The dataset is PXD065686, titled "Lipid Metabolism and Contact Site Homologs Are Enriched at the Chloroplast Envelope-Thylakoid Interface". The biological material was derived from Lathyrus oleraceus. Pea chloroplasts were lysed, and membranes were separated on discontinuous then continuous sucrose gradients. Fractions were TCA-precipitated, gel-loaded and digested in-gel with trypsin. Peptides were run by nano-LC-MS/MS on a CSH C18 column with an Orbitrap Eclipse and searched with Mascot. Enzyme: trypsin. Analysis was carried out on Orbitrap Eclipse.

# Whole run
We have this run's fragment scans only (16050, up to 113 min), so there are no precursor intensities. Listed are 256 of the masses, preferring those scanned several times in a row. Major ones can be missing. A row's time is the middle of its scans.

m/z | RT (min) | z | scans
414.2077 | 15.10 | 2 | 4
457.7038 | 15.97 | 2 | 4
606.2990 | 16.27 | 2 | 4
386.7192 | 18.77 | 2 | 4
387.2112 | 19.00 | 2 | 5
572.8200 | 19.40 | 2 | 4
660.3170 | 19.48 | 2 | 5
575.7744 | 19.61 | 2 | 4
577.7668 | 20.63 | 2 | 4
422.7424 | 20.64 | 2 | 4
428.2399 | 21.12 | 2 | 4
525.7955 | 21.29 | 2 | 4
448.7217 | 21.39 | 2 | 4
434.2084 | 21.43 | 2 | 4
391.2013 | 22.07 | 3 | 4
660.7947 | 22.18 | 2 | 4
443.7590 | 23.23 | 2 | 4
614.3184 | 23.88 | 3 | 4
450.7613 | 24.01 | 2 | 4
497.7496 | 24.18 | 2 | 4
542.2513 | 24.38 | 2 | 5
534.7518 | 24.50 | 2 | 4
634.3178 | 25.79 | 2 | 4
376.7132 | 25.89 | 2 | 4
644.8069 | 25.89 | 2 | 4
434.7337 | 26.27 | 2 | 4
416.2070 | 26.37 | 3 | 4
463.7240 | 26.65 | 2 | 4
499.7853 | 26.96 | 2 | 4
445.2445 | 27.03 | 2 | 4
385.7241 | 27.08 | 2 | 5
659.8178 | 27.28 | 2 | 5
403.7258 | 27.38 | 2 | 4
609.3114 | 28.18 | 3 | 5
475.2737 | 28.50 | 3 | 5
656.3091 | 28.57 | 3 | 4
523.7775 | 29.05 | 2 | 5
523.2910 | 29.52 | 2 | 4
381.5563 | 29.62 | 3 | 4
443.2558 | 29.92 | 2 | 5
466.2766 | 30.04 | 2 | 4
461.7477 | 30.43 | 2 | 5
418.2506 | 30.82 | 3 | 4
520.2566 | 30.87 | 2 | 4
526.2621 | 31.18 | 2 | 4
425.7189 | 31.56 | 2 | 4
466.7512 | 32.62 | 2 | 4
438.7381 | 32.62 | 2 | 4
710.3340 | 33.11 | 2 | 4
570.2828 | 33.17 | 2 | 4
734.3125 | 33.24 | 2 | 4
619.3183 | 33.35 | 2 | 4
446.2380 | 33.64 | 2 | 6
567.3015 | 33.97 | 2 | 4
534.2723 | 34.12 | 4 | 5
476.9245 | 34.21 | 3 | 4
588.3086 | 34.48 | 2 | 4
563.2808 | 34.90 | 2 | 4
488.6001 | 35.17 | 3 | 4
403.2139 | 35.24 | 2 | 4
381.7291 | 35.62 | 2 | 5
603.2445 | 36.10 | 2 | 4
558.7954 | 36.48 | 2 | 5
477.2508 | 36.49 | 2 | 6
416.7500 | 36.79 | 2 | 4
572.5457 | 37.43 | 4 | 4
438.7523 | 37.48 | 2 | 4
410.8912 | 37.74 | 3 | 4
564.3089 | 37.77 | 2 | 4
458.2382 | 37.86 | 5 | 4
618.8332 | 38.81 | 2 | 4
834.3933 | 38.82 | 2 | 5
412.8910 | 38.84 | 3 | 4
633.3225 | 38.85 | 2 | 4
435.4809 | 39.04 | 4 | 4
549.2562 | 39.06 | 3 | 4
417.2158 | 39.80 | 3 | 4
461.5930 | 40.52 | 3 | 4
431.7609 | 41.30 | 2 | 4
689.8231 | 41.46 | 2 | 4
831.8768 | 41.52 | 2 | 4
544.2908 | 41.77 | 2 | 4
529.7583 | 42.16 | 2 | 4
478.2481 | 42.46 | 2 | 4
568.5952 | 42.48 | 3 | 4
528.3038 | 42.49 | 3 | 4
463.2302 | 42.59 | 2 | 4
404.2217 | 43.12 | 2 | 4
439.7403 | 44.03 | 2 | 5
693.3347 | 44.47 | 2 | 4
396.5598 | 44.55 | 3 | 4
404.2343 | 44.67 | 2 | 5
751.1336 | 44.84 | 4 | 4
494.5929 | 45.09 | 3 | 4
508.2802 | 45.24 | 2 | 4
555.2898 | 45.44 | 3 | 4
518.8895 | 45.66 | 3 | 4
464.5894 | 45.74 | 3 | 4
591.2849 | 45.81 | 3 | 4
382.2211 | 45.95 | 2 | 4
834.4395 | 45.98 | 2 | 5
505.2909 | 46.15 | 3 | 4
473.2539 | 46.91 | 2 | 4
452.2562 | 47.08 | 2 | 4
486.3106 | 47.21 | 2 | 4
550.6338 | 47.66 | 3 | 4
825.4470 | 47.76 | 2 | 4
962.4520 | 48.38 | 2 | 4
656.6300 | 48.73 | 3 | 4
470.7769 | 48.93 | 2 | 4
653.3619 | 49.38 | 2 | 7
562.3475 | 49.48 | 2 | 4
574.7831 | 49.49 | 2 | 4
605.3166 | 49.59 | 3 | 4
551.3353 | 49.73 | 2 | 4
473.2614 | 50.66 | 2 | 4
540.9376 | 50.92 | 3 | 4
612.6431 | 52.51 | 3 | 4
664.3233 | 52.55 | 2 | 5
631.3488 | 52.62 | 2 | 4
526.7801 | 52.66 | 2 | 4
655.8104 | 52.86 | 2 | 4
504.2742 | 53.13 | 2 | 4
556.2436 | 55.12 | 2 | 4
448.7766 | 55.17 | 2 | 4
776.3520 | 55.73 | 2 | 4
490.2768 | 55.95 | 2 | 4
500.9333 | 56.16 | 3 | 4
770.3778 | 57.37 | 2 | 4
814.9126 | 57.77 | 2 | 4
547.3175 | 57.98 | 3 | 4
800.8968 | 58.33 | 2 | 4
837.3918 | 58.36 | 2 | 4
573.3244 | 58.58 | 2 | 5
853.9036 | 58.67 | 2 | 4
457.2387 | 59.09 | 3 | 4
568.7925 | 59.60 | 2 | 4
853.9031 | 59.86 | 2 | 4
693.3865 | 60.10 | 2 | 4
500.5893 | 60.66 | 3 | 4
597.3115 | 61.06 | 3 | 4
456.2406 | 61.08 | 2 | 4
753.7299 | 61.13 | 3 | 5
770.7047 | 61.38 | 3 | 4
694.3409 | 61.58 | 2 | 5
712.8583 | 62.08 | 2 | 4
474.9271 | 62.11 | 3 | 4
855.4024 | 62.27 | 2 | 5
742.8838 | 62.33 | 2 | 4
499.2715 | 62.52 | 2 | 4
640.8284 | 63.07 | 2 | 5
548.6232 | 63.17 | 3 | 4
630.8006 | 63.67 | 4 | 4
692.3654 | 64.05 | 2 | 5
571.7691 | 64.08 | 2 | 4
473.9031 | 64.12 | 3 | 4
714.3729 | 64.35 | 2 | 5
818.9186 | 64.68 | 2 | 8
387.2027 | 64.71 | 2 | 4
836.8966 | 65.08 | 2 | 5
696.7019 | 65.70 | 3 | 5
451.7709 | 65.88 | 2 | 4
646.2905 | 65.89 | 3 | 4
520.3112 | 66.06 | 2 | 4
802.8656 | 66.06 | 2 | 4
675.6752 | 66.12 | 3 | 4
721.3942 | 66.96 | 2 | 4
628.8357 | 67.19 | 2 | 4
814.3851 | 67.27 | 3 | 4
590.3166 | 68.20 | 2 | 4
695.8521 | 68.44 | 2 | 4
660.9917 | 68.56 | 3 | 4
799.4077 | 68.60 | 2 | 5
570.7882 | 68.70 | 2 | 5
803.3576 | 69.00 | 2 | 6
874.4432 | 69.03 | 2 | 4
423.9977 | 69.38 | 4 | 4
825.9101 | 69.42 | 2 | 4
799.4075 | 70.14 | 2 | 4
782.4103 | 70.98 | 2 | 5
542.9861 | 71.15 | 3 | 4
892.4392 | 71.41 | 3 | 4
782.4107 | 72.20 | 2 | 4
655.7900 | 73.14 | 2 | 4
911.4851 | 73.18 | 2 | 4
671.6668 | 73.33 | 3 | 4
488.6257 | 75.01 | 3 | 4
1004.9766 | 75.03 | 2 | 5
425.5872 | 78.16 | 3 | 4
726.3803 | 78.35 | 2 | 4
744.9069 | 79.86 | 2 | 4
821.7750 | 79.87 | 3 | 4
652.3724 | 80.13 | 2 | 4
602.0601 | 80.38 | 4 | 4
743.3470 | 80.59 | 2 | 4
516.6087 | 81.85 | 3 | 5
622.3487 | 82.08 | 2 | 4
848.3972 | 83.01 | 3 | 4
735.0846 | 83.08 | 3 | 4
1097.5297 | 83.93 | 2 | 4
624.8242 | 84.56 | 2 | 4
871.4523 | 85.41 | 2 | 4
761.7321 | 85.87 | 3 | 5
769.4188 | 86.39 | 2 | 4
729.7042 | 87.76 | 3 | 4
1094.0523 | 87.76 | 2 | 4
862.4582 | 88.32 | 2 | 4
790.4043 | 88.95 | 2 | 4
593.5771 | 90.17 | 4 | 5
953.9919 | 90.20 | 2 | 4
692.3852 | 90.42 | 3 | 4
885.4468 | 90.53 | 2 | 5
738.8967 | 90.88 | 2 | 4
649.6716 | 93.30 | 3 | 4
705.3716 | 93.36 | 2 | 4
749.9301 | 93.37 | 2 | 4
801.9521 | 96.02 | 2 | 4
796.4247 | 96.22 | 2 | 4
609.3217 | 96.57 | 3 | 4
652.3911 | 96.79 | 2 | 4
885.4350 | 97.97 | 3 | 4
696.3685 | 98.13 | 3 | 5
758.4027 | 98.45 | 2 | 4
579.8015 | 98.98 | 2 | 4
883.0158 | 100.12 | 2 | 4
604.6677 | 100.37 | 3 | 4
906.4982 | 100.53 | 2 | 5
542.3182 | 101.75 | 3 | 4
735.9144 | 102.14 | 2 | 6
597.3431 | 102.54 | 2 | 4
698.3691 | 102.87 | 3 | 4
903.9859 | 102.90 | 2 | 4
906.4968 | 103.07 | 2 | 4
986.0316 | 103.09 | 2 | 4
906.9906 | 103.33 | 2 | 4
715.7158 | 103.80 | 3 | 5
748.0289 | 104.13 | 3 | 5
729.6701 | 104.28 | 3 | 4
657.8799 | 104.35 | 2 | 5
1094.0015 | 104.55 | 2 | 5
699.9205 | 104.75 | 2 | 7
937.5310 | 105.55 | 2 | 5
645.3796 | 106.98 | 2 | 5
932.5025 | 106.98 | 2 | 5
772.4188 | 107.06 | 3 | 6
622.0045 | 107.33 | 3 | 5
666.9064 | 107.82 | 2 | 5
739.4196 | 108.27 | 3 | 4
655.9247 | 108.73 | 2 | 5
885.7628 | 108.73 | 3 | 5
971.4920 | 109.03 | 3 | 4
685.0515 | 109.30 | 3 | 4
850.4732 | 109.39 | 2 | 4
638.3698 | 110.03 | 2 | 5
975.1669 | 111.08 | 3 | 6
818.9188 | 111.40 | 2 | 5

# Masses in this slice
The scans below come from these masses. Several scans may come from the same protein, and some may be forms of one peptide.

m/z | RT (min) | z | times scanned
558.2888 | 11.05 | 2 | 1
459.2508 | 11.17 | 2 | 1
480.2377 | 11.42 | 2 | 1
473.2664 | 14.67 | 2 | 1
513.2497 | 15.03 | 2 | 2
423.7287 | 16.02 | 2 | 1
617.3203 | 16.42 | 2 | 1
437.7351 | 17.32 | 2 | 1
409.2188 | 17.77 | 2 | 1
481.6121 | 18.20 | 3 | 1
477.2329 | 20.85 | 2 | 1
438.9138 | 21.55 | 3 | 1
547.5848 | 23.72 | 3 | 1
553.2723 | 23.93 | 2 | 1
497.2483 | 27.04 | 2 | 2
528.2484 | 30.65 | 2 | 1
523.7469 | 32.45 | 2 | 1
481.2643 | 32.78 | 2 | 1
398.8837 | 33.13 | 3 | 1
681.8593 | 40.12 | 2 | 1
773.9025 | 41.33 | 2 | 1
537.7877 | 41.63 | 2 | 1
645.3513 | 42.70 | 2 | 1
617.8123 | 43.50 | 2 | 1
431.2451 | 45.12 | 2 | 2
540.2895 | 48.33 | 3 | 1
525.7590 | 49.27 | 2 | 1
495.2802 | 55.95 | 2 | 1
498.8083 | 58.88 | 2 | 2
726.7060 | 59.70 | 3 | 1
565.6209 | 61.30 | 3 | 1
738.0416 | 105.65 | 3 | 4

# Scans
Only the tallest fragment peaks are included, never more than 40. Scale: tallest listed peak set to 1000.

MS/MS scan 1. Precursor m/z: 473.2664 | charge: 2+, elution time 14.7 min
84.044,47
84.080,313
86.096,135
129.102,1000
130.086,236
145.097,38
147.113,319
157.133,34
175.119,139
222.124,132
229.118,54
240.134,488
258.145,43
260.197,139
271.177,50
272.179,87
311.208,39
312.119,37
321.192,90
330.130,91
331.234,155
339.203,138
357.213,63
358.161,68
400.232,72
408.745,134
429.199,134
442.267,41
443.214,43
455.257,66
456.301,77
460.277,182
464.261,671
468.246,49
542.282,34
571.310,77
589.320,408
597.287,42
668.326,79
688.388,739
Top hit: EKVEEALK, 0.99
From: Uncharacterized protein (KIW84_074098, A0A9D4VSV0)
Ion assignments: 129.10 y1-H2O, 688.39 y6, 464.26 p-H2O++, 240.13 b2-H2O, 589.32 y5, 147.11 y1, 84.08 imm K-NH3, 130.09 y1-NH3, 460.28 y4, 331.23 y3, 260.20 y2, 339.20 b3-H2O, 86.10 imm L/I, 408.75 y7++, 429.20 int. VEEA, 330.13 int. EEA, 668.33 b6-H2O, 571.31 y5-H2O, 400.23 y7-NH3++, 358.16 int. VEE, 357.21 b3, 229.12 int. VE, 468.25 b4-H2O, 84.04 imm E-H2O, 443.21 int. EEAL, 258.15 b2, 597.29 b5-H2O, 442.27 y4-H2O, 312.12 int. EEA-H2O

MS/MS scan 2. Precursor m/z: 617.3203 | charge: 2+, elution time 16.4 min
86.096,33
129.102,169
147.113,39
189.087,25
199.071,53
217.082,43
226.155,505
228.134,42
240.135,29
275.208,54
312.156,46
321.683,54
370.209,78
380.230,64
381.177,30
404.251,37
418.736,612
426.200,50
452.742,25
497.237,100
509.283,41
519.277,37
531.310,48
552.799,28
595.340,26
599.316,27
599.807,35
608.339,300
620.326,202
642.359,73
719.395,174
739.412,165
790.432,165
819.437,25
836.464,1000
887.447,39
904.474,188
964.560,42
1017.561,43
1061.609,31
Top hit: ESLNAVTDEKK, 0.99
From: Uncharacterized protein (KIW84_074098, A0A9D4VSV0)
Ion assignments: 620.33 y5, 904.47 y8, 719.40 y6, 129.10 y1-H2O, 790.43 y7, 497.24 b5-H2O, 275.21 y2, 199.07 b2-H2O, 426.20 b4-H2O, 312.16 b3-H2O, 1017.56 y9, 217.08 b2, 509.28 y9++, 147.11 y1, 887.45 y8-NH3, 404.25 y3, 519.28 y4, 86.10 imm L/I, 552.80 y10++, 452.74 y8++, 189.09 a2

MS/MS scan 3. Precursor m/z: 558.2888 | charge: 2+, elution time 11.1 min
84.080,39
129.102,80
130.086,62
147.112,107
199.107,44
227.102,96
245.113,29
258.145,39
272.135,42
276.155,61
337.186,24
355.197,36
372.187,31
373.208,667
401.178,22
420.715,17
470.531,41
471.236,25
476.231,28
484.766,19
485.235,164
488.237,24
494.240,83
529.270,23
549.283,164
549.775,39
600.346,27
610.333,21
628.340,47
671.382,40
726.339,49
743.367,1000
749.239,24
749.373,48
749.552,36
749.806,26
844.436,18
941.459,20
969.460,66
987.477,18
Top hit: RDEKVDPEK, 0.99
From: Protein TIC 100 (KIW84_057159, A0A9D4X3G5)
Ion assignments: 743.37 b6, 373.21 y3, 485.24 b8++, 549.28 p-H2O++, 147.11 y1, 227.10 int. PE, 129.10 y1-H2O, 969.46 b8, 130.09 y1-NH3, 276.16 y2, 726.34 b6-NH3, 628.34 b5, 199.11 int. PE-CO, 272.14 b2, 258.15 y2-H2O, 84.08 imm K-NH3, 549.78 p-NH3++, 355.20 y3-H2O, 372.19 b6++, 476.23 b8-H2O++, 600.35 a5, 471.24 y8-H2O++, 488.24 y4, 529.27 b4, 401.18 b3, 610.33 b5-H2O, 941.46 y8-H2O, 844.44 y7, 420.72 b7++

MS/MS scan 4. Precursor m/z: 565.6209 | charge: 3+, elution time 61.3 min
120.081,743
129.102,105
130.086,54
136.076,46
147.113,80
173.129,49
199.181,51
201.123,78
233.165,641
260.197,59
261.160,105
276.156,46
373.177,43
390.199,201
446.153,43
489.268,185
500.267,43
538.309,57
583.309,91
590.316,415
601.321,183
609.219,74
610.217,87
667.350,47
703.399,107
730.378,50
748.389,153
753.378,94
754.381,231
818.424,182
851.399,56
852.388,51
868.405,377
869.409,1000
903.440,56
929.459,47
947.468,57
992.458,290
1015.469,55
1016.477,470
Top hit: KLEETFEDLTVNEK, 0.99
From: Uncharacterized protein (KIW84_074098, A0A9D4VSV0)
Ion assignments: 120.08 imm F, 590.32 y5, 992.46 b8, 390.20 y3, 489.27 y4, 601.32 b5, 818.42 y7, 748.39 b6, 703.40 y6, 129.10 y1-H2O, 583.31 b5-H2O, 147.11 y1, 201.12 int. TV, 947.47 y8, 130.09 y1-NH3, 730.38 b6-H2O, 173.13 int. TV-CO, 929.46 y8-H2O, 276.16 y2, 500.27 b4, 373.18 y3-NH3

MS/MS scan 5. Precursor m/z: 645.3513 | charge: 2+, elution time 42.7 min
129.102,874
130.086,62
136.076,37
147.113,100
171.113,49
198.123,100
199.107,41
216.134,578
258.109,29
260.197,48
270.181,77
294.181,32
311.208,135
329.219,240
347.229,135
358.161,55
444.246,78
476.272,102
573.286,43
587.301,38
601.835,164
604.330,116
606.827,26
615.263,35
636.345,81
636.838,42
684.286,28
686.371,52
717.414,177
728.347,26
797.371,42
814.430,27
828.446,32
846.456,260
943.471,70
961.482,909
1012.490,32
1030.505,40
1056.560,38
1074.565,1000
Top hit: SKIDELQESLK, 0.99
From: Uncharacterized protein (KIW84_074098, A0A9D4VSV0)
Ion assignments: 1074.57 y9, 961.48 y8, 129.10 y1-H2O, 216.13 b2, 846.46 y7, 329.22 b3, 717.41 y6, 601.84 y10++, 311.21 b3-H2O, 347.23 y3, 604.33 y5, 476.27 y4, 198.12 b2-H2O, 147.11 y1, 636.35 p-H2O++, 444.25 b4, 943.47 b8, 130.09 y1-NH3, 358.16 int. IDE, 686.37 b6, 260.20 y2, 573.29 b5, 636.84 p-NH3++, 199.11 b2-NH3, 1030.51 b9, 1056.56 y9-H2O, 587.30 y5-NH3, 1012.49 b9-H2O, 828.45 y7-H2O, 258.11 int. QE, 814.43 b7

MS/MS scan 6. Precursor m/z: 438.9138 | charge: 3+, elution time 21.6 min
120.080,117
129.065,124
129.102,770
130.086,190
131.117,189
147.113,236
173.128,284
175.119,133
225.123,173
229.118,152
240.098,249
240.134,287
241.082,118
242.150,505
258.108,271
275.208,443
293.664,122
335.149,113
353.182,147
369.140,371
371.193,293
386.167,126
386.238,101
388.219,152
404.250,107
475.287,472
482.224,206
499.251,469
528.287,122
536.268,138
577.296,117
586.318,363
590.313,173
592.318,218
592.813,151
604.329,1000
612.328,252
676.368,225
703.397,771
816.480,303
Top hit: LQEQIVEAEKK, 0.99
From: Uncharacterized protein (KIW84_074098, A0A9D4VSV0)
Ion assignments: 604.33 y5, 703.40 y6, 129.10 y1-H2O, 242.15 b2, 475.29 y4, 499.25 b4, 275.21 y2, 586.32 y5-H2O, 816.48 y7, 371.19 b3, 258.11 int. QE, 612.33 b5, 240.10 int. QE-H2O, 147.11 y1, 592.32 y10-H2O++, 482.22 b4-NH3, 130.09 y1-NH3, 225.12 b2-NH3, 229.12 int. VE, 592.81 y10-NH3++, 353.18 b3-H2O, 386.17 int. QEQ, 293.66 y5-H2O++, 528.29 y9-H2O++, 404.25 y3, 386.24 y3-H2O

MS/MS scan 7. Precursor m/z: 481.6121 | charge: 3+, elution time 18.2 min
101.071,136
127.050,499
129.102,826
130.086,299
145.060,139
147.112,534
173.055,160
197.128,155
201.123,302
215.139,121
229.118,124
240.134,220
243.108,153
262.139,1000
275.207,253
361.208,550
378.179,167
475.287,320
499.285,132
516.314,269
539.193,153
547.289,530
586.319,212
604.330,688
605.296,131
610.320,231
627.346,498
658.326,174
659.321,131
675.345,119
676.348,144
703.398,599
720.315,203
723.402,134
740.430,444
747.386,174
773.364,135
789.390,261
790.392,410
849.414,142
Compared with scan 6, this peptide measures about 128.09 Da heavier. Recurring here: that scan's y1, y2, y4, y5 and y6. Shifted by that mass: scan 6's b3 to 499.29 (b4 here), b4 to 627.35 (b5 here), b5 to 740.43 (b6 here).
Top hit: KLQEQIVEAEKK, 0.99
From: Uncharacterized protein (KIW84_074098, A0A9D4VSV0)
Ion assignments: 129.10 y1-H2O, 604.33 y5, 703.40 y6, 147.11 y1, 627.35 b5, 740.43 b6, 475.29 y4, 130.09 y1-NH3, 275.21 y2, 610.32 b5-NH3, 586.32 y5-H2O, 101.07 imm Q, 723.40 b6-NH3, 499.29 b4
Further peaks fit a co-eluting peptide: GDNQWVDK/2 at m/z 481.22, with 173.06 b2, 262.14 y2, 361.21 y3, 547.29 y4, 675.35 y5, 789.39 y6

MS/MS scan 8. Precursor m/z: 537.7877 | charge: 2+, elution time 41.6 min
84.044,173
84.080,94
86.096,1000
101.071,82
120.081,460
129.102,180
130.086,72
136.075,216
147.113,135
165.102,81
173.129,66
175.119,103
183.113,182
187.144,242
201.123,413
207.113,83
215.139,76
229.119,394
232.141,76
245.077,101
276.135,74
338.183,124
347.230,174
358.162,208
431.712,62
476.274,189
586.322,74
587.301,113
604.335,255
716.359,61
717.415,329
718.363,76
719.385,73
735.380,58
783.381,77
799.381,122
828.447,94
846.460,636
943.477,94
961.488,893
Against scan 5, this peptide measures about 215.13 Da lighter. Shared peaks include that scan's y1, y3, y4, y5, y6, y7 and y8. Shifted by that mass: that scan's b4 to 229.12 (b2 here), b5 to 358.16 (b3 here).
Top hit: IDELQESLK, 0.99
From: Uncharacterized protein (KIW84_074098, A0A9D4VSV0)
Ion assignments: 86.10 imm L/I, 961.49 y8, 846.46 y7, 201.12 a2, 229.12 b2, 717.42 y6, 604.34 y5, 358.16 b3, 476.27 y4, 129.10 y1-H2O, 347.23 y3, 84.04 imm E-H2O, 147.11 y1, 587.30 y5-NH3, 245.08 int. DE, 828.45 y7-H2O, 943.48 y8-H2O, 84.08 imm K-NH3, 101.07 imm Q, 586.32 y5-H2O, 130.09 y1-NH3

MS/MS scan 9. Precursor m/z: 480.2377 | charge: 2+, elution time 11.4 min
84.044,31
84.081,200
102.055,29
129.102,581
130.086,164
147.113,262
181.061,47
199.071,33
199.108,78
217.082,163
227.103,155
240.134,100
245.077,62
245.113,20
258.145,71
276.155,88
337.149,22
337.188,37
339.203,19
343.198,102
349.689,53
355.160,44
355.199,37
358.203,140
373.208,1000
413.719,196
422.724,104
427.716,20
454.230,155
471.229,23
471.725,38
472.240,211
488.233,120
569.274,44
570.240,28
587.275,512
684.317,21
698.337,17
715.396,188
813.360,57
Compared with scan 3, the neutral mass is about 156.10 Da lighter. Shared peaks include that scan's y1, y2, y3 and y4. Shifted by that mass: scan 3's b3 to 245.08 (b2 here), b5 to 472.24 (b4 here), b8 to 813.36 (b7 here).
Top hit: DEKVDPEK, 0.99
From: Protein TIC 100 (KIW84_057159, A0A9D4X3G5)
Ion assignments: 373.21 y3, 129.10 y1-H2O, 147.11 y1, 472.24 b4, 84.08 imm K-NH3, 413.72 y7-H2O++, 715.40 y6, 130.09 y1-NH3, 217.08 a2, 227.10 int. PE, 454.23 b4-H2O, 358.20 y6++, 488.23 y4, 422.72 y7++, 343.20 int. KVD, 276.16 y2, 199.11 int. PE-CO, 258.15 y2-H2O, 245.08 b2, 813.36 b7, 349.69 y6-NH3++, 355.16 b3-H2O, 471.73 p-NH3++, 355.20 y3-H2O, 84.04 imm E-H2O, 102.06 imm E, 570.24 b5-NH3, 471.23 p-H2O++, 684.32 b6

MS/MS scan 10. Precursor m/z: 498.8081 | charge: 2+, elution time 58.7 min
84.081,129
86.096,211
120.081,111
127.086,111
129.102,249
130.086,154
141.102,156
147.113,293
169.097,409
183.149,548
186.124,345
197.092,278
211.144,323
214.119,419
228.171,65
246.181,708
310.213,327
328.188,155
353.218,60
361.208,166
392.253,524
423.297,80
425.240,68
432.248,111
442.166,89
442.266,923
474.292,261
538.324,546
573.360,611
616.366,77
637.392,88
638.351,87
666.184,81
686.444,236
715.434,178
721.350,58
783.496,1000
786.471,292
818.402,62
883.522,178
Top hit: VNPIVIDVK, 0.99
From: PROP1-like PPR domain-containing protein (KIW84_074136, A0A9D4ZY80)
Ion assignments: 783.50 y7, 246.18 y2, 573.36 y5, 538.32 int. PIVID, 392.25 y7++, 214.12 b2, 186.12 a2, 310.21 int. PIV, 147.11 y1, 197.09 b2-NH3, 474.29 y4, 129.10 y1-H2O, 686.44 y6, 86.10 imm L/I, 361.21 y3, 328.19 int. VID, 130.09 y1-NH3, 84.08 imm K-NH3, 637.39 int. PIVIDV, 423.30 int. PIVI, 228.17 y2-H2O
Further peaks fit a co-eluting peptide: IPAVQELVK/2 at m/z 498.81, with 211.14 b2, 616.37 y5, 638.35 b6, 715.43 y6, 786.47 y7, 883.52 y8

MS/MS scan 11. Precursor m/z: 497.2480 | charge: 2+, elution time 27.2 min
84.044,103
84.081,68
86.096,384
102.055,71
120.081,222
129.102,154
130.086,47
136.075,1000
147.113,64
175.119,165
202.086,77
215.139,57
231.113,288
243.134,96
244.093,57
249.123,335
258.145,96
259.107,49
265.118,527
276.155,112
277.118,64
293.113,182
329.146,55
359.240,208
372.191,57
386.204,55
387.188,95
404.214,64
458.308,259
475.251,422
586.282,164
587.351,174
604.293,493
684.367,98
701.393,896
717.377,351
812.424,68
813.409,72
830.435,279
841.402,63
Top hit: EFLEAQEK, 0.99
From: Uncharacterized protein (KIW84_074098, A0A9D4VSV0)
Ion assignments: 604.29 y5, 475.25 y4, 86.10 imm L/I, 717.38 y6, 249.12 a2, 120.08 imm F, 586.28 y5-H2O, 129.10 y1-H2O, 276.16 y2, 84.04 imm E-H2O, 258.15 y2-H2O, 387.19 y3-NH3, 102.06 a1, 84.08 imm K-NH3, 277.12 b2, 147.11 y1, 404.21 y3, 372.19 b3-H2O, 329.15 int. EAQ, 386.20 y3-H2O, 259.11 b2-H2O, 130.09 y1-NH3

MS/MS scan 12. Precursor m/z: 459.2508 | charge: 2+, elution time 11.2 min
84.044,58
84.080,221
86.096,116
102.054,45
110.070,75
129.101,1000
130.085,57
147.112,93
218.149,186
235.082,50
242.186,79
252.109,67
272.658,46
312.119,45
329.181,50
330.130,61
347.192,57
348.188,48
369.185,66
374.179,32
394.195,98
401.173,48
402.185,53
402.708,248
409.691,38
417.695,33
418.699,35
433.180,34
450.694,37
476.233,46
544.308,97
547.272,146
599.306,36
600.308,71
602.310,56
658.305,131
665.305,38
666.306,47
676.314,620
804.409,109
Top hit: LKEAEEAK, 0.99
From: Uncharacterized protein (KIW84_074098, A0A9D4VSV0)
Ion assignments: 129.10 y1-H2O, 676.31 y6, 402.71 y7++, 84.08 imm K-NH3, 218.15 y2, 547.27 y5, 658.31 y6-H2O, 86.10 imm L/I, 804.41 y7, 394.20 y7-NH3++, 147.11 y1, 242.19 b2, 330.13 int. EAE, 84.04 imm E-H2O, 130.09 y1-NH3, 347.19 y3, 329.18 y3-H2O, 476.23 y4, 102.05 imm E, 312.12 int. EAE-H2O

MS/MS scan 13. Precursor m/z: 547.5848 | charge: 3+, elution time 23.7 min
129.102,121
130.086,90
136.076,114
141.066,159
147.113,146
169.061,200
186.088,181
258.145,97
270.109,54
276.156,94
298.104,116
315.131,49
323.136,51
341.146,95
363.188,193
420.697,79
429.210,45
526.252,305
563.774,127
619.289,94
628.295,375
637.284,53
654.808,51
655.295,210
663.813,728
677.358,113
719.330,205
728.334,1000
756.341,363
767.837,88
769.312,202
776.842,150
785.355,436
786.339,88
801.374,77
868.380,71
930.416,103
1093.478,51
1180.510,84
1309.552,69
Top hit: ANEAERDVTEYSEK, 0.99
From: Uncharacterized protein (KIW84_074098, A0A9D4VSV0)
Ion assignments: 728.33 y12++, 663.81 y11++, 785.36 y13++, 628.30 y10++, 756.34 y6, 526.25 y4, 655.30 y5, 719.33 y12-H2O++, 769.31 b7-NH3, 169.06 b2-NH3, 363.19 y3, 186.09 b2, 776.84 y13-NH3++, 147.11 y1, 563.77 y9++, 129.10 y1-H2O, 298.10 b3-NH3, 136.08 imm Y, 258.15 y2-H2O, 276.16 y2, 619.29 y10-H2O++, 130.09 y1-NH3, 786.34 b7, 868.38 b8-NH3, 637.28 y5-H2O, 654.81 y11-H2O++, 315.13 b3

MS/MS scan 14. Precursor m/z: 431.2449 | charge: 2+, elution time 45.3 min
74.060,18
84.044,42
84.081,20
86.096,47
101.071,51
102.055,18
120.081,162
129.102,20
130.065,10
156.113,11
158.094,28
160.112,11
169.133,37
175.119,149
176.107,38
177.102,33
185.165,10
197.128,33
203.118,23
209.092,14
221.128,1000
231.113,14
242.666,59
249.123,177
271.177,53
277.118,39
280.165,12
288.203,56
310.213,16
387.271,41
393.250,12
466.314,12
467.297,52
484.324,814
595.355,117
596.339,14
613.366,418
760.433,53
Top hit: TFEPVLR, 0.99
From: RRM domain-containing protein (KIW84_053485, A0A9D4WST4)
Ion assignments: 221.13 a2, 484.32 y4, 613.37 y5, 249.12 b2, 120.08 imm F, 175.12 y1, 595.36 y5-H2O, 242.67 y4++, 288.20 y2, 760.43 y6, 271.18 y2-NH3, 467.30 y4-NH3, 86.10 imm L/I, 84.04 imm E-H2O, 387.27 y3, 277.12 int. FE, 169.13 int. PV-CO, 197.13 int. PV, 158.09 y1-NH3, 74.06 a1, 102.06 imm E, 310.21 int. PVL, 231.11 b2-H2O, 596.34 y5-NH3, 466.31 y4-H2O

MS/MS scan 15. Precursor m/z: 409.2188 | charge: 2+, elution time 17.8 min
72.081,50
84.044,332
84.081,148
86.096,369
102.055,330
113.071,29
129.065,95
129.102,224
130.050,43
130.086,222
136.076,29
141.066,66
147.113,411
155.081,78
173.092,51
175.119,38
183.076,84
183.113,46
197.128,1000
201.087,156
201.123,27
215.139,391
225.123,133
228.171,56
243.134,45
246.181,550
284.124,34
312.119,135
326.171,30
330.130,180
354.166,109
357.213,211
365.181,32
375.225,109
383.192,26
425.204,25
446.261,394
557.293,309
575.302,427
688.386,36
Top hit: ELEAEVK, 0.99
From: Uncharacterized protein (KIW84_074098, A0A9D4VSV0)
Ion assignments: 246.18 y2, 575.30 y5, 147.11 y1, 446.26 y4, 215.14 a2, 86.10 imm L/I, 84.04 imm E-H2O, 102.06 a1, 557.29 y5-H2O, 129.10 y1-H2O, 130.09 y1-NH3, 357.21 y3-H2O, 330.13 int. EAE, 201.09 int. EA, 84.08 imm K-NH3, 312.12 int. EAE-H2O, 225.12 b2-H2O, 375.23 y3, 354.17 b3-H2O, 183.08 int. EA-H2O, 228.17 y2-H2O, 173.09 int. EA-CO, 72.08 imm V, 243.13 b2, 688.39 y6, 425.20 b4-H2O

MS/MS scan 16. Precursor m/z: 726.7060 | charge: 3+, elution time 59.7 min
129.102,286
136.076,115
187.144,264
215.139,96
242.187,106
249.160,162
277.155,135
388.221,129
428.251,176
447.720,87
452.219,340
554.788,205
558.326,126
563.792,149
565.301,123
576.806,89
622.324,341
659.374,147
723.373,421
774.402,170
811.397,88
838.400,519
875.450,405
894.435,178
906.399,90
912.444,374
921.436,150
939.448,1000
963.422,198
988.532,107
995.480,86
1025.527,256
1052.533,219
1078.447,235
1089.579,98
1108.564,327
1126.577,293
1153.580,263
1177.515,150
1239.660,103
Top hit: IKADPDNGTITITDTGIGM[Oxidation]TK, 0.99
From: Histidine kinase/HSP90-like ATPase domain-containing protein (KIW84_022757, A0A9D4YFN9)
Ion assignments: 939.45 y9, 838.40 y8, 723.37 y7, 875.45 y9-CH4SO, 912.44 b9, 622.32 y6, 452.22 y4, 1108.56 b11-H2O, 1126.58 b11, 129.10 y1-H2O, 187.14 int. TI-CO, 1153.58 y11, 1025.53 b10, 1052.53 y10, 554.79 b11-H2O++, 894.44 b9-H2O, 428.25 b4, 774.40 y8-CH4SO, 921.44 y9-H2O, 563.79 b11++, 659.37 y7-CH4SO, 388.22 y4-CH4SO, 558.33 y6-CH4SO, 565.30 y5, 988.53 y10-CH4SO, 242.19 b2, 1239.66 b12, 1089.58 y11-CH4SO, 215.14 int. TI, 811.40 b8, 447.72 b9-H2O++

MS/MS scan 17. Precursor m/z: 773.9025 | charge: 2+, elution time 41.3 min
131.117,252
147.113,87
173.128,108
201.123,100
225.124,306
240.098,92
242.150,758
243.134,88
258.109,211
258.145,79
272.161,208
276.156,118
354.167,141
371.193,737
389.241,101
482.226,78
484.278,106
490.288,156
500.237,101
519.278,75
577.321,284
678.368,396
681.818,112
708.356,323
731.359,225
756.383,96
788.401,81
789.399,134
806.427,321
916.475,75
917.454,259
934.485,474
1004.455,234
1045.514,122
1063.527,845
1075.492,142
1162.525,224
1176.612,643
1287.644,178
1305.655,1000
Top hit: IQELEQQTSTLEK, 0.99
From: Uncharacterized protein (KIW84_074098, A0A9D4VSV0)
Ion assignments: 1305.66 y11, 1063.53 y9, 242.15 b2, 371.19 b3, 1176.61 y10, 934.49 y8, 678.37 y6, 708.36 y12-H2O++, 806.43 y7, 225.12 b2-NH3, 577.32 y5, 917.45 y8-NH3, 258.11 int. QE, 1287.64 y11-H2O, 490.29 y4, 354.17 b3-NH3, 789.40 y7-NH3, 1045.51 y9-H2O, 276.16 y2, 484.28 b4, 500.24 int. QELE, 389.24 y3, 240.10 int. QE-H2O, 243.13 int. EL, 147.11 y1, 258.15 y2-H2O, 916.48 y8-H2O

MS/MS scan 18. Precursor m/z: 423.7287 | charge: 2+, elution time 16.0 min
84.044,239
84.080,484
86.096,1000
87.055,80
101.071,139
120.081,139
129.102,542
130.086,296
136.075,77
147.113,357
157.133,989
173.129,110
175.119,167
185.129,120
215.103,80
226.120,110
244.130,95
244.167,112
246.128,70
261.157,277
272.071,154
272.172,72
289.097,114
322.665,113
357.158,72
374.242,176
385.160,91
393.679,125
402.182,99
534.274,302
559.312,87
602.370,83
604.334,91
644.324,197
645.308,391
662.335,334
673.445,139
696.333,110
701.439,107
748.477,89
Top hit: ALQC[Carbamidomethyl]LNK, 0.99
From: VDE lipocalin domain-containing protein (KIW84_071368, A0A9D4VIM2)
Ion assignments: 86.10 imm L/I, 157.13 a2, 129.10 y1-H2O, 84.08 imm K-NH3, 645.31 y5-NH3, 147.11 y1, 662.34 y5, 534.27 y4, 130.09 y1-NH3, 261.16 y2, 84.04 imm Q-NH3, 374.24 y3, 101.07 imm Q, 185.13 b2, 289.10 int. QC[Carbamidomethyl], 402.18 int. LQC[Carbamidomethyl], 244.13 y2-NH3, 87.06 imm N

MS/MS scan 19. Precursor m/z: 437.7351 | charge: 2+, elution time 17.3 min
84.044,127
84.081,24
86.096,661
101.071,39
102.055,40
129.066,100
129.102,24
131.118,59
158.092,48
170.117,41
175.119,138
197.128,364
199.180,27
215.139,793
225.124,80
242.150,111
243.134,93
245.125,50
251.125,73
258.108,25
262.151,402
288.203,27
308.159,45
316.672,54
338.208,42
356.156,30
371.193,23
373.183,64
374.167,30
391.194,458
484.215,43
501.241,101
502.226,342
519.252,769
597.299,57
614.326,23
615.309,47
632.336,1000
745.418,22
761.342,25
Top hit: EILQESR, 0.99
From: Histidine kinase/HSP90-like ATPase domain-containing protein (KIW84_022757, A0A9D4YFN9)
Ion assignments: 632.34 y5, 215.14 a2, 519.25 y4, 86.10 imm L/I, 391.19 y3, 262.15 y2, 502.23 y4-NH3, 175.12 y1, 84.04 imm E-H2O, 242.15 int. LQ, 501.24 y4-H2O, 243.13 b2, 225.12 b2-H2O, 251.13 y4-H2O++, 373.18 y3-H2O, 316.67 y5++, 245.13 y2-NH3, 158.09 y1-NH3, 615.31 y5-NH3, 308.16 y5-NH3++, 338.21 b3-H2O, 102.06 a1, 101.07 imm Q, 374.17 y3-NH3, 258.11 int. QE, 371.19 int. LQE, 614.33 y5-H2O, 745.42 y6

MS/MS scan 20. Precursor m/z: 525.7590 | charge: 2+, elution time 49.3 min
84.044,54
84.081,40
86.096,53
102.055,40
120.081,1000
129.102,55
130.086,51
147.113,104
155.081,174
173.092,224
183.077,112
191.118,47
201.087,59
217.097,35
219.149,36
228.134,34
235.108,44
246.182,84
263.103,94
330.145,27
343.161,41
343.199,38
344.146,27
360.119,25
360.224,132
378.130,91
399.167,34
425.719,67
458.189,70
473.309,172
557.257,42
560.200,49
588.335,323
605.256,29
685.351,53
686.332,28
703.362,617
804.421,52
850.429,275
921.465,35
Top hit: EAFDDLNVK, 0.99
From: Uncharacterized protein (KIW84_074098, A0A9D4VSV0)
Ion assignments: 120.08 imm F, 703.36 y6, 588.34 y5, 850.43 y7, 173.09 a2, 473.31 y4, 360.22 y3, 183.08 b2-H2O, 147.11 y1, 263.10 int. FD, 378.13 int. FDD, 246.18 y2, 458.19 int. DDLN, 425.72 y7++, 201.09 b2, 129.10 y1-H2O, 84.04 imm E-H2O, 685.35 y6-H2O, 86.10 imm L/I, 130.09 y1-NH3, 560.20 b5-H2O, 235.11 int. FD-CO, 343.16 int. DLN, 102.06 a1, 84.08 imm K-NH3, 343.20 y3-NH3, 921.47 y8, 228.13 int. LN, 686.33 y6-NH3, 330.15 b3-H2O, 344.15 int. DDL

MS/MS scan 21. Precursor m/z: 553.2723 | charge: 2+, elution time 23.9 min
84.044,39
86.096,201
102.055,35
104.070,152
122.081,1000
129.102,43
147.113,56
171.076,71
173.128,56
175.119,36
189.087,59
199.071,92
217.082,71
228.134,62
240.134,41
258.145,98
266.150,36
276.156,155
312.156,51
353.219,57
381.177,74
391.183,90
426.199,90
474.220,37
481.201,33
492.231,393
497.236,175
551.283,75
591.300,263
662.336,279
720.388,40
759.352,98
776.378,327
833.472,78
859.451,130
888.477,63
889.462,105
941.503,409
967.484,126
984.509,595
Relative to scan 2, the neutral mass is about 128.10 Da lighter. The peaks in common include that scan's b2 and y1. Moved by the same mass: scan 2's y3 to 276.16 (y2 here), y4 to 391.18 (y3 here), y5 to 492.23 (y4 here), y6 to 591.30 (y5 here), y7 to 662.34 (y6 here).
Top hit: ESLNAVTDEK, 0.99
From: Uncharacterized protein (KIW84_074098, A0A9D4VSV0)
Ion assignments: 492.23 y4, 776.38 y7, 662.34 y6, 591.30 y5, 86.10 imm L/I, 497.24 b5-H2O, 276.16 y2, 889.46 y8, 759.35 y7-NH3, 258.15 y2-H2O, 199.07 b2-H2O, 391.18 y3, 426.20 b4-H2O, 217.08 b2, 228.13 int. LN, 189.09 a2, 147.11 y1, 312.16 b3-H2O, 129.10 y1-H2O, 84.04 imm E-H2O, 474.22 y4-H2O, 102.06 a1

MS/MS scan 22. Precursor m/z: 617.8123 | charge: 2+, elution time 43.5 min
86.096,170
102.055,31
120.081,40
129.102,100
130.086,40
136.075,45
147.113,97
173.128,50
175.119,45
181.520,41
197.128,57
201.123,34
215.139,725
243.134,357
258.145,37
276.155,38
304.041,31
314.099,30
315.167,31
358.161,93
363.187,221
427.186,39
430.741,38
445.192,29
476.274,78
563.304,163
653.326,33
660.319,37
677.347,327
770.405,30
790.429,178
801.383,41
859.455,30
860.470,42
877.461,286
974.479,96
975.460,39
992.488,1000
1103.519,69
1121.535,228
Top hit: LEDSLNSLSEK, 0.99
From: Uncharacterized protein (KIW84_074098, A0A9D4VSV0)
Ion assignments: 992.49 y9, 215.14 a2, 243.13 b2, 677.35 y6, 877.46 y8, 1121.54 y10, 363.19 y3, 790.43 y7, 86.10 imm L/I, 563.30 y5, 129.10 y1-H2O, 147.11 y1, 974.48 y9-H2O, 358.16 b3, 476.27 y4, 1103.52 y10-H2O, 173.13 int. SL-CO, 130.09 y1-NH3, 975.46 y9-NH3, 427.19 b4-H2O, 276.16 y2, 660.32 y6-NH3, 258.15 y2-H2O, 201.12 int. SL, 315.17 int. SLN, 102.06 imm E, 859.46 y8-H2O, 445.19 b4

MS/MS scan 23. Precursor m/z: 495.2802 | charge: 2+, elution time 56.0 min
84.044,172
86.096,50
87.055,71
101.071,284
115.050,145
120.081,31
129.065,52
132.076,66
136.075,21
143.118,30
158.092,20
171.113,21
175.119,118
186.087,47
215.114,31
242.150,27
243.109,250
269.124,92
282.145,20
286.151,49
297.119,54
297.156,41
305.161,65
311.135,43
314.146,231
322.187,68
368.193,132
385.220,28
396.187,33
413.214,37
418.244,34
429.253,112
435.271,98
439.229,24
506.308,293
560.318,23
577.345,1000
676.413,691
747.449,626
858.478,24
Top hit: GGQAVAALFR, 0.99
From: PROP1-like PPR domain-containing protein (KIW84_074136, A0A9D4ZY80)
Ion assignments: 577.35 y5, 676.41 y6, 747.45 y7, 506.31 y4, 101.07 imm Q, 243.11 b3, 314.15 b4, 84.04 imm Q-NH3, 115.05 b2, 175.12 y1, 435.27 y3, 87.06 a2, 322.19 y2, 305.16 y2-NH3, 297.12 b4-NH3, 86.10 imm L/I, 286.15 a4, 186.09 int. GQ, 413.21 b5, 418.24 y3-NH3, 396.19 b5-NH3, 215.11 a3, 120.08 imm F, 143.12 int. AV-CO, 385.22 a5, 242.15 int. AVA, 858.48 y8-NH3, 560.32 y5-NH3, 171.11 int. AV, 158.09 y1-NH3

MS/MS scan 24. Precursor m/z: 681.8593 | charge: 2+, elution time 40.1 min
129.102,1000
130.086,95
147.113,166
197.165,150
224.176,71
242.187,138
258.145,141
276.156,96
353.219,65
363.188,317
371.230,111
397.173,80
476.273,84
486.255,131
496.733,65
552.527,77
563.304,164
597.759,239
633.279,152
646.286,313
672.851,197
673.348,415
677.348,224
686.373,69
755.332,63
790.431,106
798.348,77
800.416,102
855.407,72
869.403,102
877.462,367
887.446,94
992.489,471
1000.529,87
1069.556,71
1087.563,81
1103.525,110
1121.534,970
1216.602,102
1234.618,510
Against scan 22, the neutral mass is about 128.09 Da heavier. Shared peaks include that scan's y3, y4, y5, y6, y7, y8, y9 and y10. Shifted by that mass: that scan's b2 to 371.23 (b3 here), b3 to 486.26 (b4 here).
Top hit: KLEDSLNSLSEK, 0.99
From: Uncharacterized protein (KIW84_074098, A0A9D4VSV0)
Ion assignments: 129.10 y1-H2O, 1121.53 y10, 1234.62 y11, 992.49 y9, 673.35 p-NH3++, 877.46 y8, 363.19 y3, 677.35 y6, 672.85 p-H2O++, 147.11 y1, 563.30 y5, 258.15 y2-H2O, 242.19 b2, 486.26 b4, 371.23 b3, 1103.53 y10-H2O, 790.43 y7, 1216.60 b11, 800.42 b7, 276.16 y2, 130.09 y1-NH3, 887.45 b8, 1000.53 b9, 476.27 y4, 1087.56 b10, 224.18 b2-H2O, 1069.56 b10-H2O, 686.37 b6, 353.22 b3-H2O

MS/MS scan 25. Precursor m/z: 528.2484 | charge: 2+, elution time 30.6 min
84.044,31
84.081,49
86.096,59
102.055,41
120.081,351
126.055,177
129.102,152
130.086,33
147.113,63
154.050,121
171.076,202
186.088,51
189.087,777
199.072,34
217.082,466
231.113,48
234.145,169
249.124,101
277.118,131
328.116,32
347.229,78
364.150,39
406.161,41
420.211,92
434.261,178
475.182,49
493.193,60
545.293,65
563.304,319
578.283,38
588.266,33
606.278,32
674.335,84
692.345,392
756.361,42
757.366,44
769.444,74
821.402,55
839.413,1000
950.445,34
Top hit: SEFEESLSK, 0.99
From: Uncharacterized protein (KIW84_074098, A0A9D4VSV0)
Ion assignments: 839.41 y7, 189.09 a2, 217.08 b2, 692.35 y6, 120.08 imm F, 563.30 y5, 434.26 y4, 234.15 y2, 129.10 y1-H2O, 277.12 int. EF, 249.12 int. EF-CO, 420.21 y7++, 674.34 y6-H2O, 347.23 y3, 545.29 y5-H2O, 147.11 y1, 493.19 b4, 86.10 imm L/I, 821.40 y7-H2O, 475.18 b4-H2O, 84.08 imm K-NH3, 102.06 imm E, 406.16 int. EFE, 364.15 b3, 199.07 b2-H2O, 950.45 y8-H2O, 130.09 y1-NH3, 84.04 imm E-H2O

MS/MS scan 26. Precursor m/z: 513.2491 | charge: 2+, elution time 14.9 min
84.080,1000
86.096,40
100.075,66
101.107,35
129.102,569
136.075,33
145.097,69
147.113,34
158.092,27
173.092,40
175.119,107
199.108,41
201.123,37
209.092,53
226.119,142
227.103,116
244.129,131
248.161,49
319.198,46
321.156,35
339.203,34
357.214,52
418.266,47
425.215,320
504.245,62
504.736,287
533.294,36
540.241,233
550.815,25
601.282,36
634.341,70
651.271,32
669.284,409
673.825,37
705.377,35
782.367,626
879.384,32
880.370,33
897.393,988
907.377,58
Top hit: KDIEDSYR, 0.99
From: Protein TIC 100 (KIW84_057159, A0A9D4X3G5)
Ion assignments: 84.08 imm K-NH3, 897.39 y7, 782.37 y6, 669.28 y5, 425.22 y3, 504.74 p-NH3++, 540.24 y4, 226.12 b2-H2O, 244.13 b2, 227.10 b2-NH3, 175.12 y1, 504.25 p-H2O++, 357.21 b3, 86.10 imm L/I, 601.28 b5, 321.16 y2-NH3, 101.11 a1, 339.20 b3-H2O, 136.08 imm Y, 880.37 y7-NH3, 651.27 y5-H2O, 879.38 y7-H2O, 158.09 y1-NH3

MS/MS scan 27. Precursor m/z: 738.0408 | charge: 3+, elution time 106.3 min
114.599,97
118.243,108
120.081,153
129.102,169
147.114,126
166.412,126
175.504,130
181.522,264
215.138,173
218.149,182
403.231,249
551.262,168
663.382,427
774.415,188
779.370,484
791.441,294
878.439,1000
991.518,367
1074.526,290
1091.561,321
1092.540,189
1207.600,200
Top hit: not identified

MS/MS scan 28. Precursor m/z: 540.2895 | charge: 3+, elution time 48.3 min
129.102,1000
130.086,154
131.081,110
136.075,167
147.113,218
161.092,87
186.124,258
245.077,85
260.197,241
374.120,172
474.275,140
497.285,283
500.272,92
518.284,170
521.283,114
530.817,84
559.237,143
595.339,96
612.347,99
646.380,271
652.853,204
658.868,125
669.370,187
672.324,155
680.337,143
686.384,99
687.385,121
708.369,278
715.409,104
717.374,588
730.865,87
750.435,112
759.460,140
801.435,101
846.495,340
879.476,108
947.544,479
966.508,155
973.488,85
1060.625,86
Top hit: GKEDEITSLKEELK, 0.99
From: Uncharacterized protein (KIW84_074098, A0A9D4VSV0)
Ion assignments: 129.10 y1-H2O, 717.37 y12++, 947.54 y8, 846.50 y7, 708.37 y12-H2O++, 646.38 y5, 186.12 b2, 260.20 y2, 147.11 y1, 652.85 y11++, 374.12 int. EDE, 518.28 y4, 672.32 b6, 130.09 y1-NH3, 680.34 b12++, 559.24 b5, 759.46 y6, 474.28 y8++, 521.28 y13+++, 595.34 y10++, 500.27 y4-H2O, 1060.63 y9, 245.08 int. ED, 973.49 b9, 530.82 y9++

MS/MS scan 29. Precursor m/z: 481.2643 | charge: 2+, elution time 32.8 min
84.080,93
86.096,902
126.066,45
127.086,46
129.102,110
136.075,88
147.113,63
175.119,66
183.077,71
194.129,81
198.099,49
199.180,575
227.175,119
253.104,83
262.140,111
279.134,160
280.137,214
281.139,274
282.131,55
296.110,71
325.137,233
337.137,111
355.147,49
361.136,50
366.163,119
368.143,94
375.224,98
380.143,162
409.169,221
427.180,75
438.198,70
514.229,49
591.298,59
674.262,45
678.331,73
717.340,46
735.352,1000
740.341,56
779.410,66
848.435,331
Top hit: ILGSSELDK, 0.99
From: VDE lipocalin domain-containing protein (KIW84_071368, A0A9D4VIM2)
Ion assignments: 735.35 y7, 86.10 imm L/I, 199.18 a2, 848.44 y8, 227.18 b2, 262.14 y2, 129.10 y1-H2O, 375.22 y3, 84.08 imm K-NH3, 678.33 y6, 147.11 y1, 591.30 y5, 361.14 int. GSSE, 717.34 y7-H2O

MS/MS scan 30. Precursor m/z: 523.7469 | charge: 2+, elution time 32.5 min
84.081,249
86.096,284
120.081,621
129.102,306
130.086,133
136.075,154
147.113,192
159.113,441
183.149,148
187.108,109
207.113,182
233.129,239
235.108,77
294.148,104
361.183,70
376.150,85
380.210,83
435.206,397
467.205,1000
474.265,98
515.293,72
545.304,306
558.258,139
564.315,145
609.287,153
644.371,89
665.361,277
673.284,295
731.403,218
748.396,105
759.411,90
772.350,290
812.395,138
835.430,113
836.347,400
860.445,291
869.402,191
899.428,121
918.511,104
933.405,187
Top hit: LPYDTYM[Oxidation]K, 0.99
From: PROP1-like PPR domain-containing protein (KIW84_074136, A0A9D4ZY80)
Ion assignments: 467.21 y7++, 836.35 y6, 435.21 y7-CH4SO++, 129.10 y1-H2O, 673.28 y5, 772.35 y6-CH4SO, 86.10 imm L/I, 84.08 imm K-NH3, 147.11 y1, 869.40 y7-CH4SO, 933.41 y7, 136.08 imm Y, 609.29 y5-CH4SO, 183.15 a2, 558.26 y4, 130.09 y1-NH3, 294.15 y2, 376.15 int. PYD
Further peaks fit a co-eluting peptide: SVESVAIEGR/2 at m/z 523.78, with 187.11 b2, 361.18 y3, 474.27 y4, 545.30 y5, 644.37 y6, 731.40 y7, 860.45 y8

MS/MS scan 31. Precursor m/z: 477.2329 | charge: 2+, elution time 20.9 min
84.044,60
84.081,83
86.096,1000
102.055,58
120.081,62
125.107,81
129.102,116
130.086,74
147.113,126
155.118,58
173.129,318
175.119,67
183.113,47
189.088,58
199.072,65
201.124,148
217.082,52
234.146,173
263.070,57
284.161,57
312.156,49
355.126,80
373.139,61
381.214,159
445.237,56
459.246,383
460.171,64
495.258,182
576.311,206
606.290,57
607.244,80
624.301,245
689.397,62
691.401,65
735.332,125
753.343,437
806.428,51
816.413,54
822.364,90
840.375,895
Top hit: LSEENFSK, 0.99
From: Uncharacterized protein (KIW84_074098, A0A9D4VSV0)
Ion assignments: 86.10 imm L/I, 840.38 y7, 753.34 y6, 173.13 a2, 624.30 y5, 495.26 y4, 234.15 y2, 381.21 y3, 201.12 b2, 147.11 y1, 735.33 y6-H2O, 129.10 y1-H2O, 822.36 y7-H2O, 84.08 imm K-NH3, 355.13 int. EEN-H2O, 130.09 y1-NH3, 199.07 int. SE-H2O, 460.17 int. SEEN, 120.08 imm F, 373.14 int. EEN, 84.04 imm E-H2O, 189.09 int. SE-CO, 102.06 imm E, 606.29 y5-H2O, 217.08 int. SE, 312.16 b3-H2O, 183.11 b2-H2O

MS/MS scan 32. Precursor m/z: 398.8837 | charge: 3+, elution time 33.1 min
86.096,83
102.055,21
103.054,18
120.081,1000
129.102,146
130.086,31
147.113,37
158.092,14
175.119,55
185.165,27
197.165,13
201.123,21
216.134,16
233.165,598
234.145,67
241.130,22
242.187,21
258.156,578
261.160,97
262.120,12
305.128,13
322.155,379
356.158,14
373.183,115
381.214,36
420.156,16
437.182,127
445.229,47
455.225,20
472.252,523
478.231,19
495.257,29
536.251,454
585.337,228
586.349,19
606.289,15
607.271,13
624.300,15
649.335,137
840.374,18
Against scan 31, the neutral mass is about 241.18 Da heavier. Shared peaks include that scan's y1, y2, y3, y4, y5 and y7.
Top hit: LKLSEENFSK, 0.99
From: Uncharacterized protein (KIW84_074098, A0A9D4VSV0)
Ion assignments: 120.08 imm F, 472.25 b8-H2O++, 129.10 y1-H2O, 86.10 imm L/I, 234.15 y2, 147.11 y1, 381.21 y3, 130.09 y1-NH3, 495.26 y4, 242.19 b2, 102.06 imm E, 478.23 y4-NH3, 840.37 y7, 216.13 y2-H2O, 624.30 y5, 606.29 y5-H2O, 607.27 y5-NH3

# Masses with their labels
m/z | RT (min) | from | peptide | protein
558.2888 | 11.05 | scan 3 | RDEKVDPEK | Protein TIC 100 (A0A9D4X3G5)
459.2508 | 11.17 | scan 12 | LKEAEEAK | Uncharacterized protein (A0A9D4VSV0)
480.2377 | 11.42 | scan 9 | DEKVDPEK | Protein TIC 100 (A0A9D4X3G5)
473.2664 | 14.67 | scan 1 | EKVEEALK | Uncharacterized protein (A0A9D4VSV0)
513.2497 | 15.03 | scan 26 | KDIEDSYR | Protein TIC 100 (A0A9D4X3G5)
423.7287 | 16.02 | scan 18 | ALQC[Carbamidomethyl]LNK | VDE lipocalin domain-containing protein (A0A9D4VIM2)
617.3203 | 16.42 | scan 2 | ESLNAVTDEKK | Uncharacterized protein (A0A9D4VSV0)
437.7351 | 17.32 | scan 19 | EILQESR | Histidine kinase/HSP90-like ATPase domain-containing protein (A0A9D4YFN9)
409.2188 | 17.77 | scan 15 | ELEAEVK | Uncharacterized protein (A0A9D4VSV0)
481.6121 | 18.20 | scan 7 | KLQEQIVEAEKK | Uncharacterized protein (A0A9D4VSV0)
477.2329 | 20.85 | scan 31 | LSEENFSK | Uncharacterized protein (A0A9D4VSV0)
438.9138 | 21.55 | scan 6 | LQEQIVEAEKK | Uncharacterized protein (A0A9D4VSV0)
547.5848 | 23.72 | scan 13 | ANEAERDVTEYSEK | Uncharacterized protein (A0A9D4VSV0)
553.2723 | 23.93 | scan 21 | ESLNAVTDEK | Uncharacterized protein (A0A9D4VSV0)
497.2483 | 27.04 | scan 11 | EFLEAQEK | Uncharacterized protein (A0A9D4VSV0)
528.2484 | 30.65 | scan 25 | SEFEESLSK | Uncharacterized protein (A0A9D4VSV0)
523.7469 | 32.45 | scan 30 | LPYDTYM[Oxidation]K | PROP1-like PPR domain-containing protein (A0A9D4ZY80)
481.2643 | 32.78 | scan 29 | ILGSSELDK | VDE lipocalin domain-containing protein (A0A9D4VIM2)
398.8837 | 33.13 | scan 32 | LKLSEENFSK | Uncharacterized protein (A0A9D4VSV0)
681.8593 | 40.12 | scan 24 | KLEDSLNSLSEK | Uncharacterized protein (A0A9D4VSV0)
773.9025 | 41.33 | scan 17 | IQELEQQTSTLEK | Uncharacterized protein (A0A9D4VSV0)
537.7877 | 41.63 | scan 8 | IDELQESLK | Uncharacterized protein (A0A9D4VSV0)
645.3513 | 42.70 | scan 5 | SKIDELQESLK | Uncharacterized protein (A0A9D4VSV0)
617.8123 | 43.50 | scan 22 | LEDSLNSLSEK | Uncharacterized protein (A0A9D4VSV0)
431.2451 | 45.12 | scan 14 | TFEPVLR | RRM domain-containing protein (A0A9D4WST4)
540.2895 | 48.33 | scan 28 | GKEDEITSLKEELK | Uncharacterized protein (A0A9D4VSV0)
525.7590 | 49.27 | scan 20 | EAFDDLNVK | Uncharacterized protein (A0A9D4VSV0)
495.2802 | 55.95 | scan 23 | GGQAVAALFR | PROP1-like PPR domain-containing protein (A0A9D4ZY80)
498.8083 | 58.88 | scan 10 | VNPIVIDVK | PROP1-like PPR domain-containing protein (A0A9D4ZY80)
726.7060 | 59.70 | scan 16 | IKADPDNGTITITDTGIGM[Oxidation]TK | Histidine kinase/HSP90-like ATPase domain-containing protein (A0A9D4YFN9)
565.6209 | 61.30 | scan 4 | KLEETFEDLTVNEK | Uncharacterized protein (A0A9D4VSV0)
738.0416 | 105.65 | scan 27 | no label | -

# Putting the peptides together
- Scans 1, 2, 4, 5, 6, 7, 8, 11, 12, 13, 15, 17, 20, 21, 22, 24, 25, 28, 31 and 32: 20 peptides of Uncharacterized protein (KIW84_074098, A0A9D4VSV0). These scans cover residues 82-89, 92-98, 141-152, 179-187, 246-259, 269-276, 396-409, 422-431, 520-533, 541-548, 639-651, 700-722, 844-852 and 893-903 of its 1360 residues.
- Scans 3, 9 and 26: 3 peptides of Protein TIC 100 (KIW84_057159, A0A9D4X3G5). These scans cover residues 284-291 and 528-536 of its 829 residues.
- Scans 10, 23 and 30: 3 peptides of PROP1-like PPR domain-containing protein (KIW84_074136, A0A9D4ZY80). These scans cover residues 953-960, 1013-1021 and 1078-1087 of its 1154 residues.
- Scans 16 and 19: 2 peptides of Histidine kinase/HSP90-like ATPase domain-containing protein (KIW84_022757, A0A9D4YFN9). These scans cover residues 146-166 and 453-459 of its 795 residues.
- Scans 18 and 29: 2 peptides of VDE lipocalin domain-containing protein (KIW84_071368, A0A9D4VIM2). These scans cover residues 202-210 and 285-291 of its 543 residues.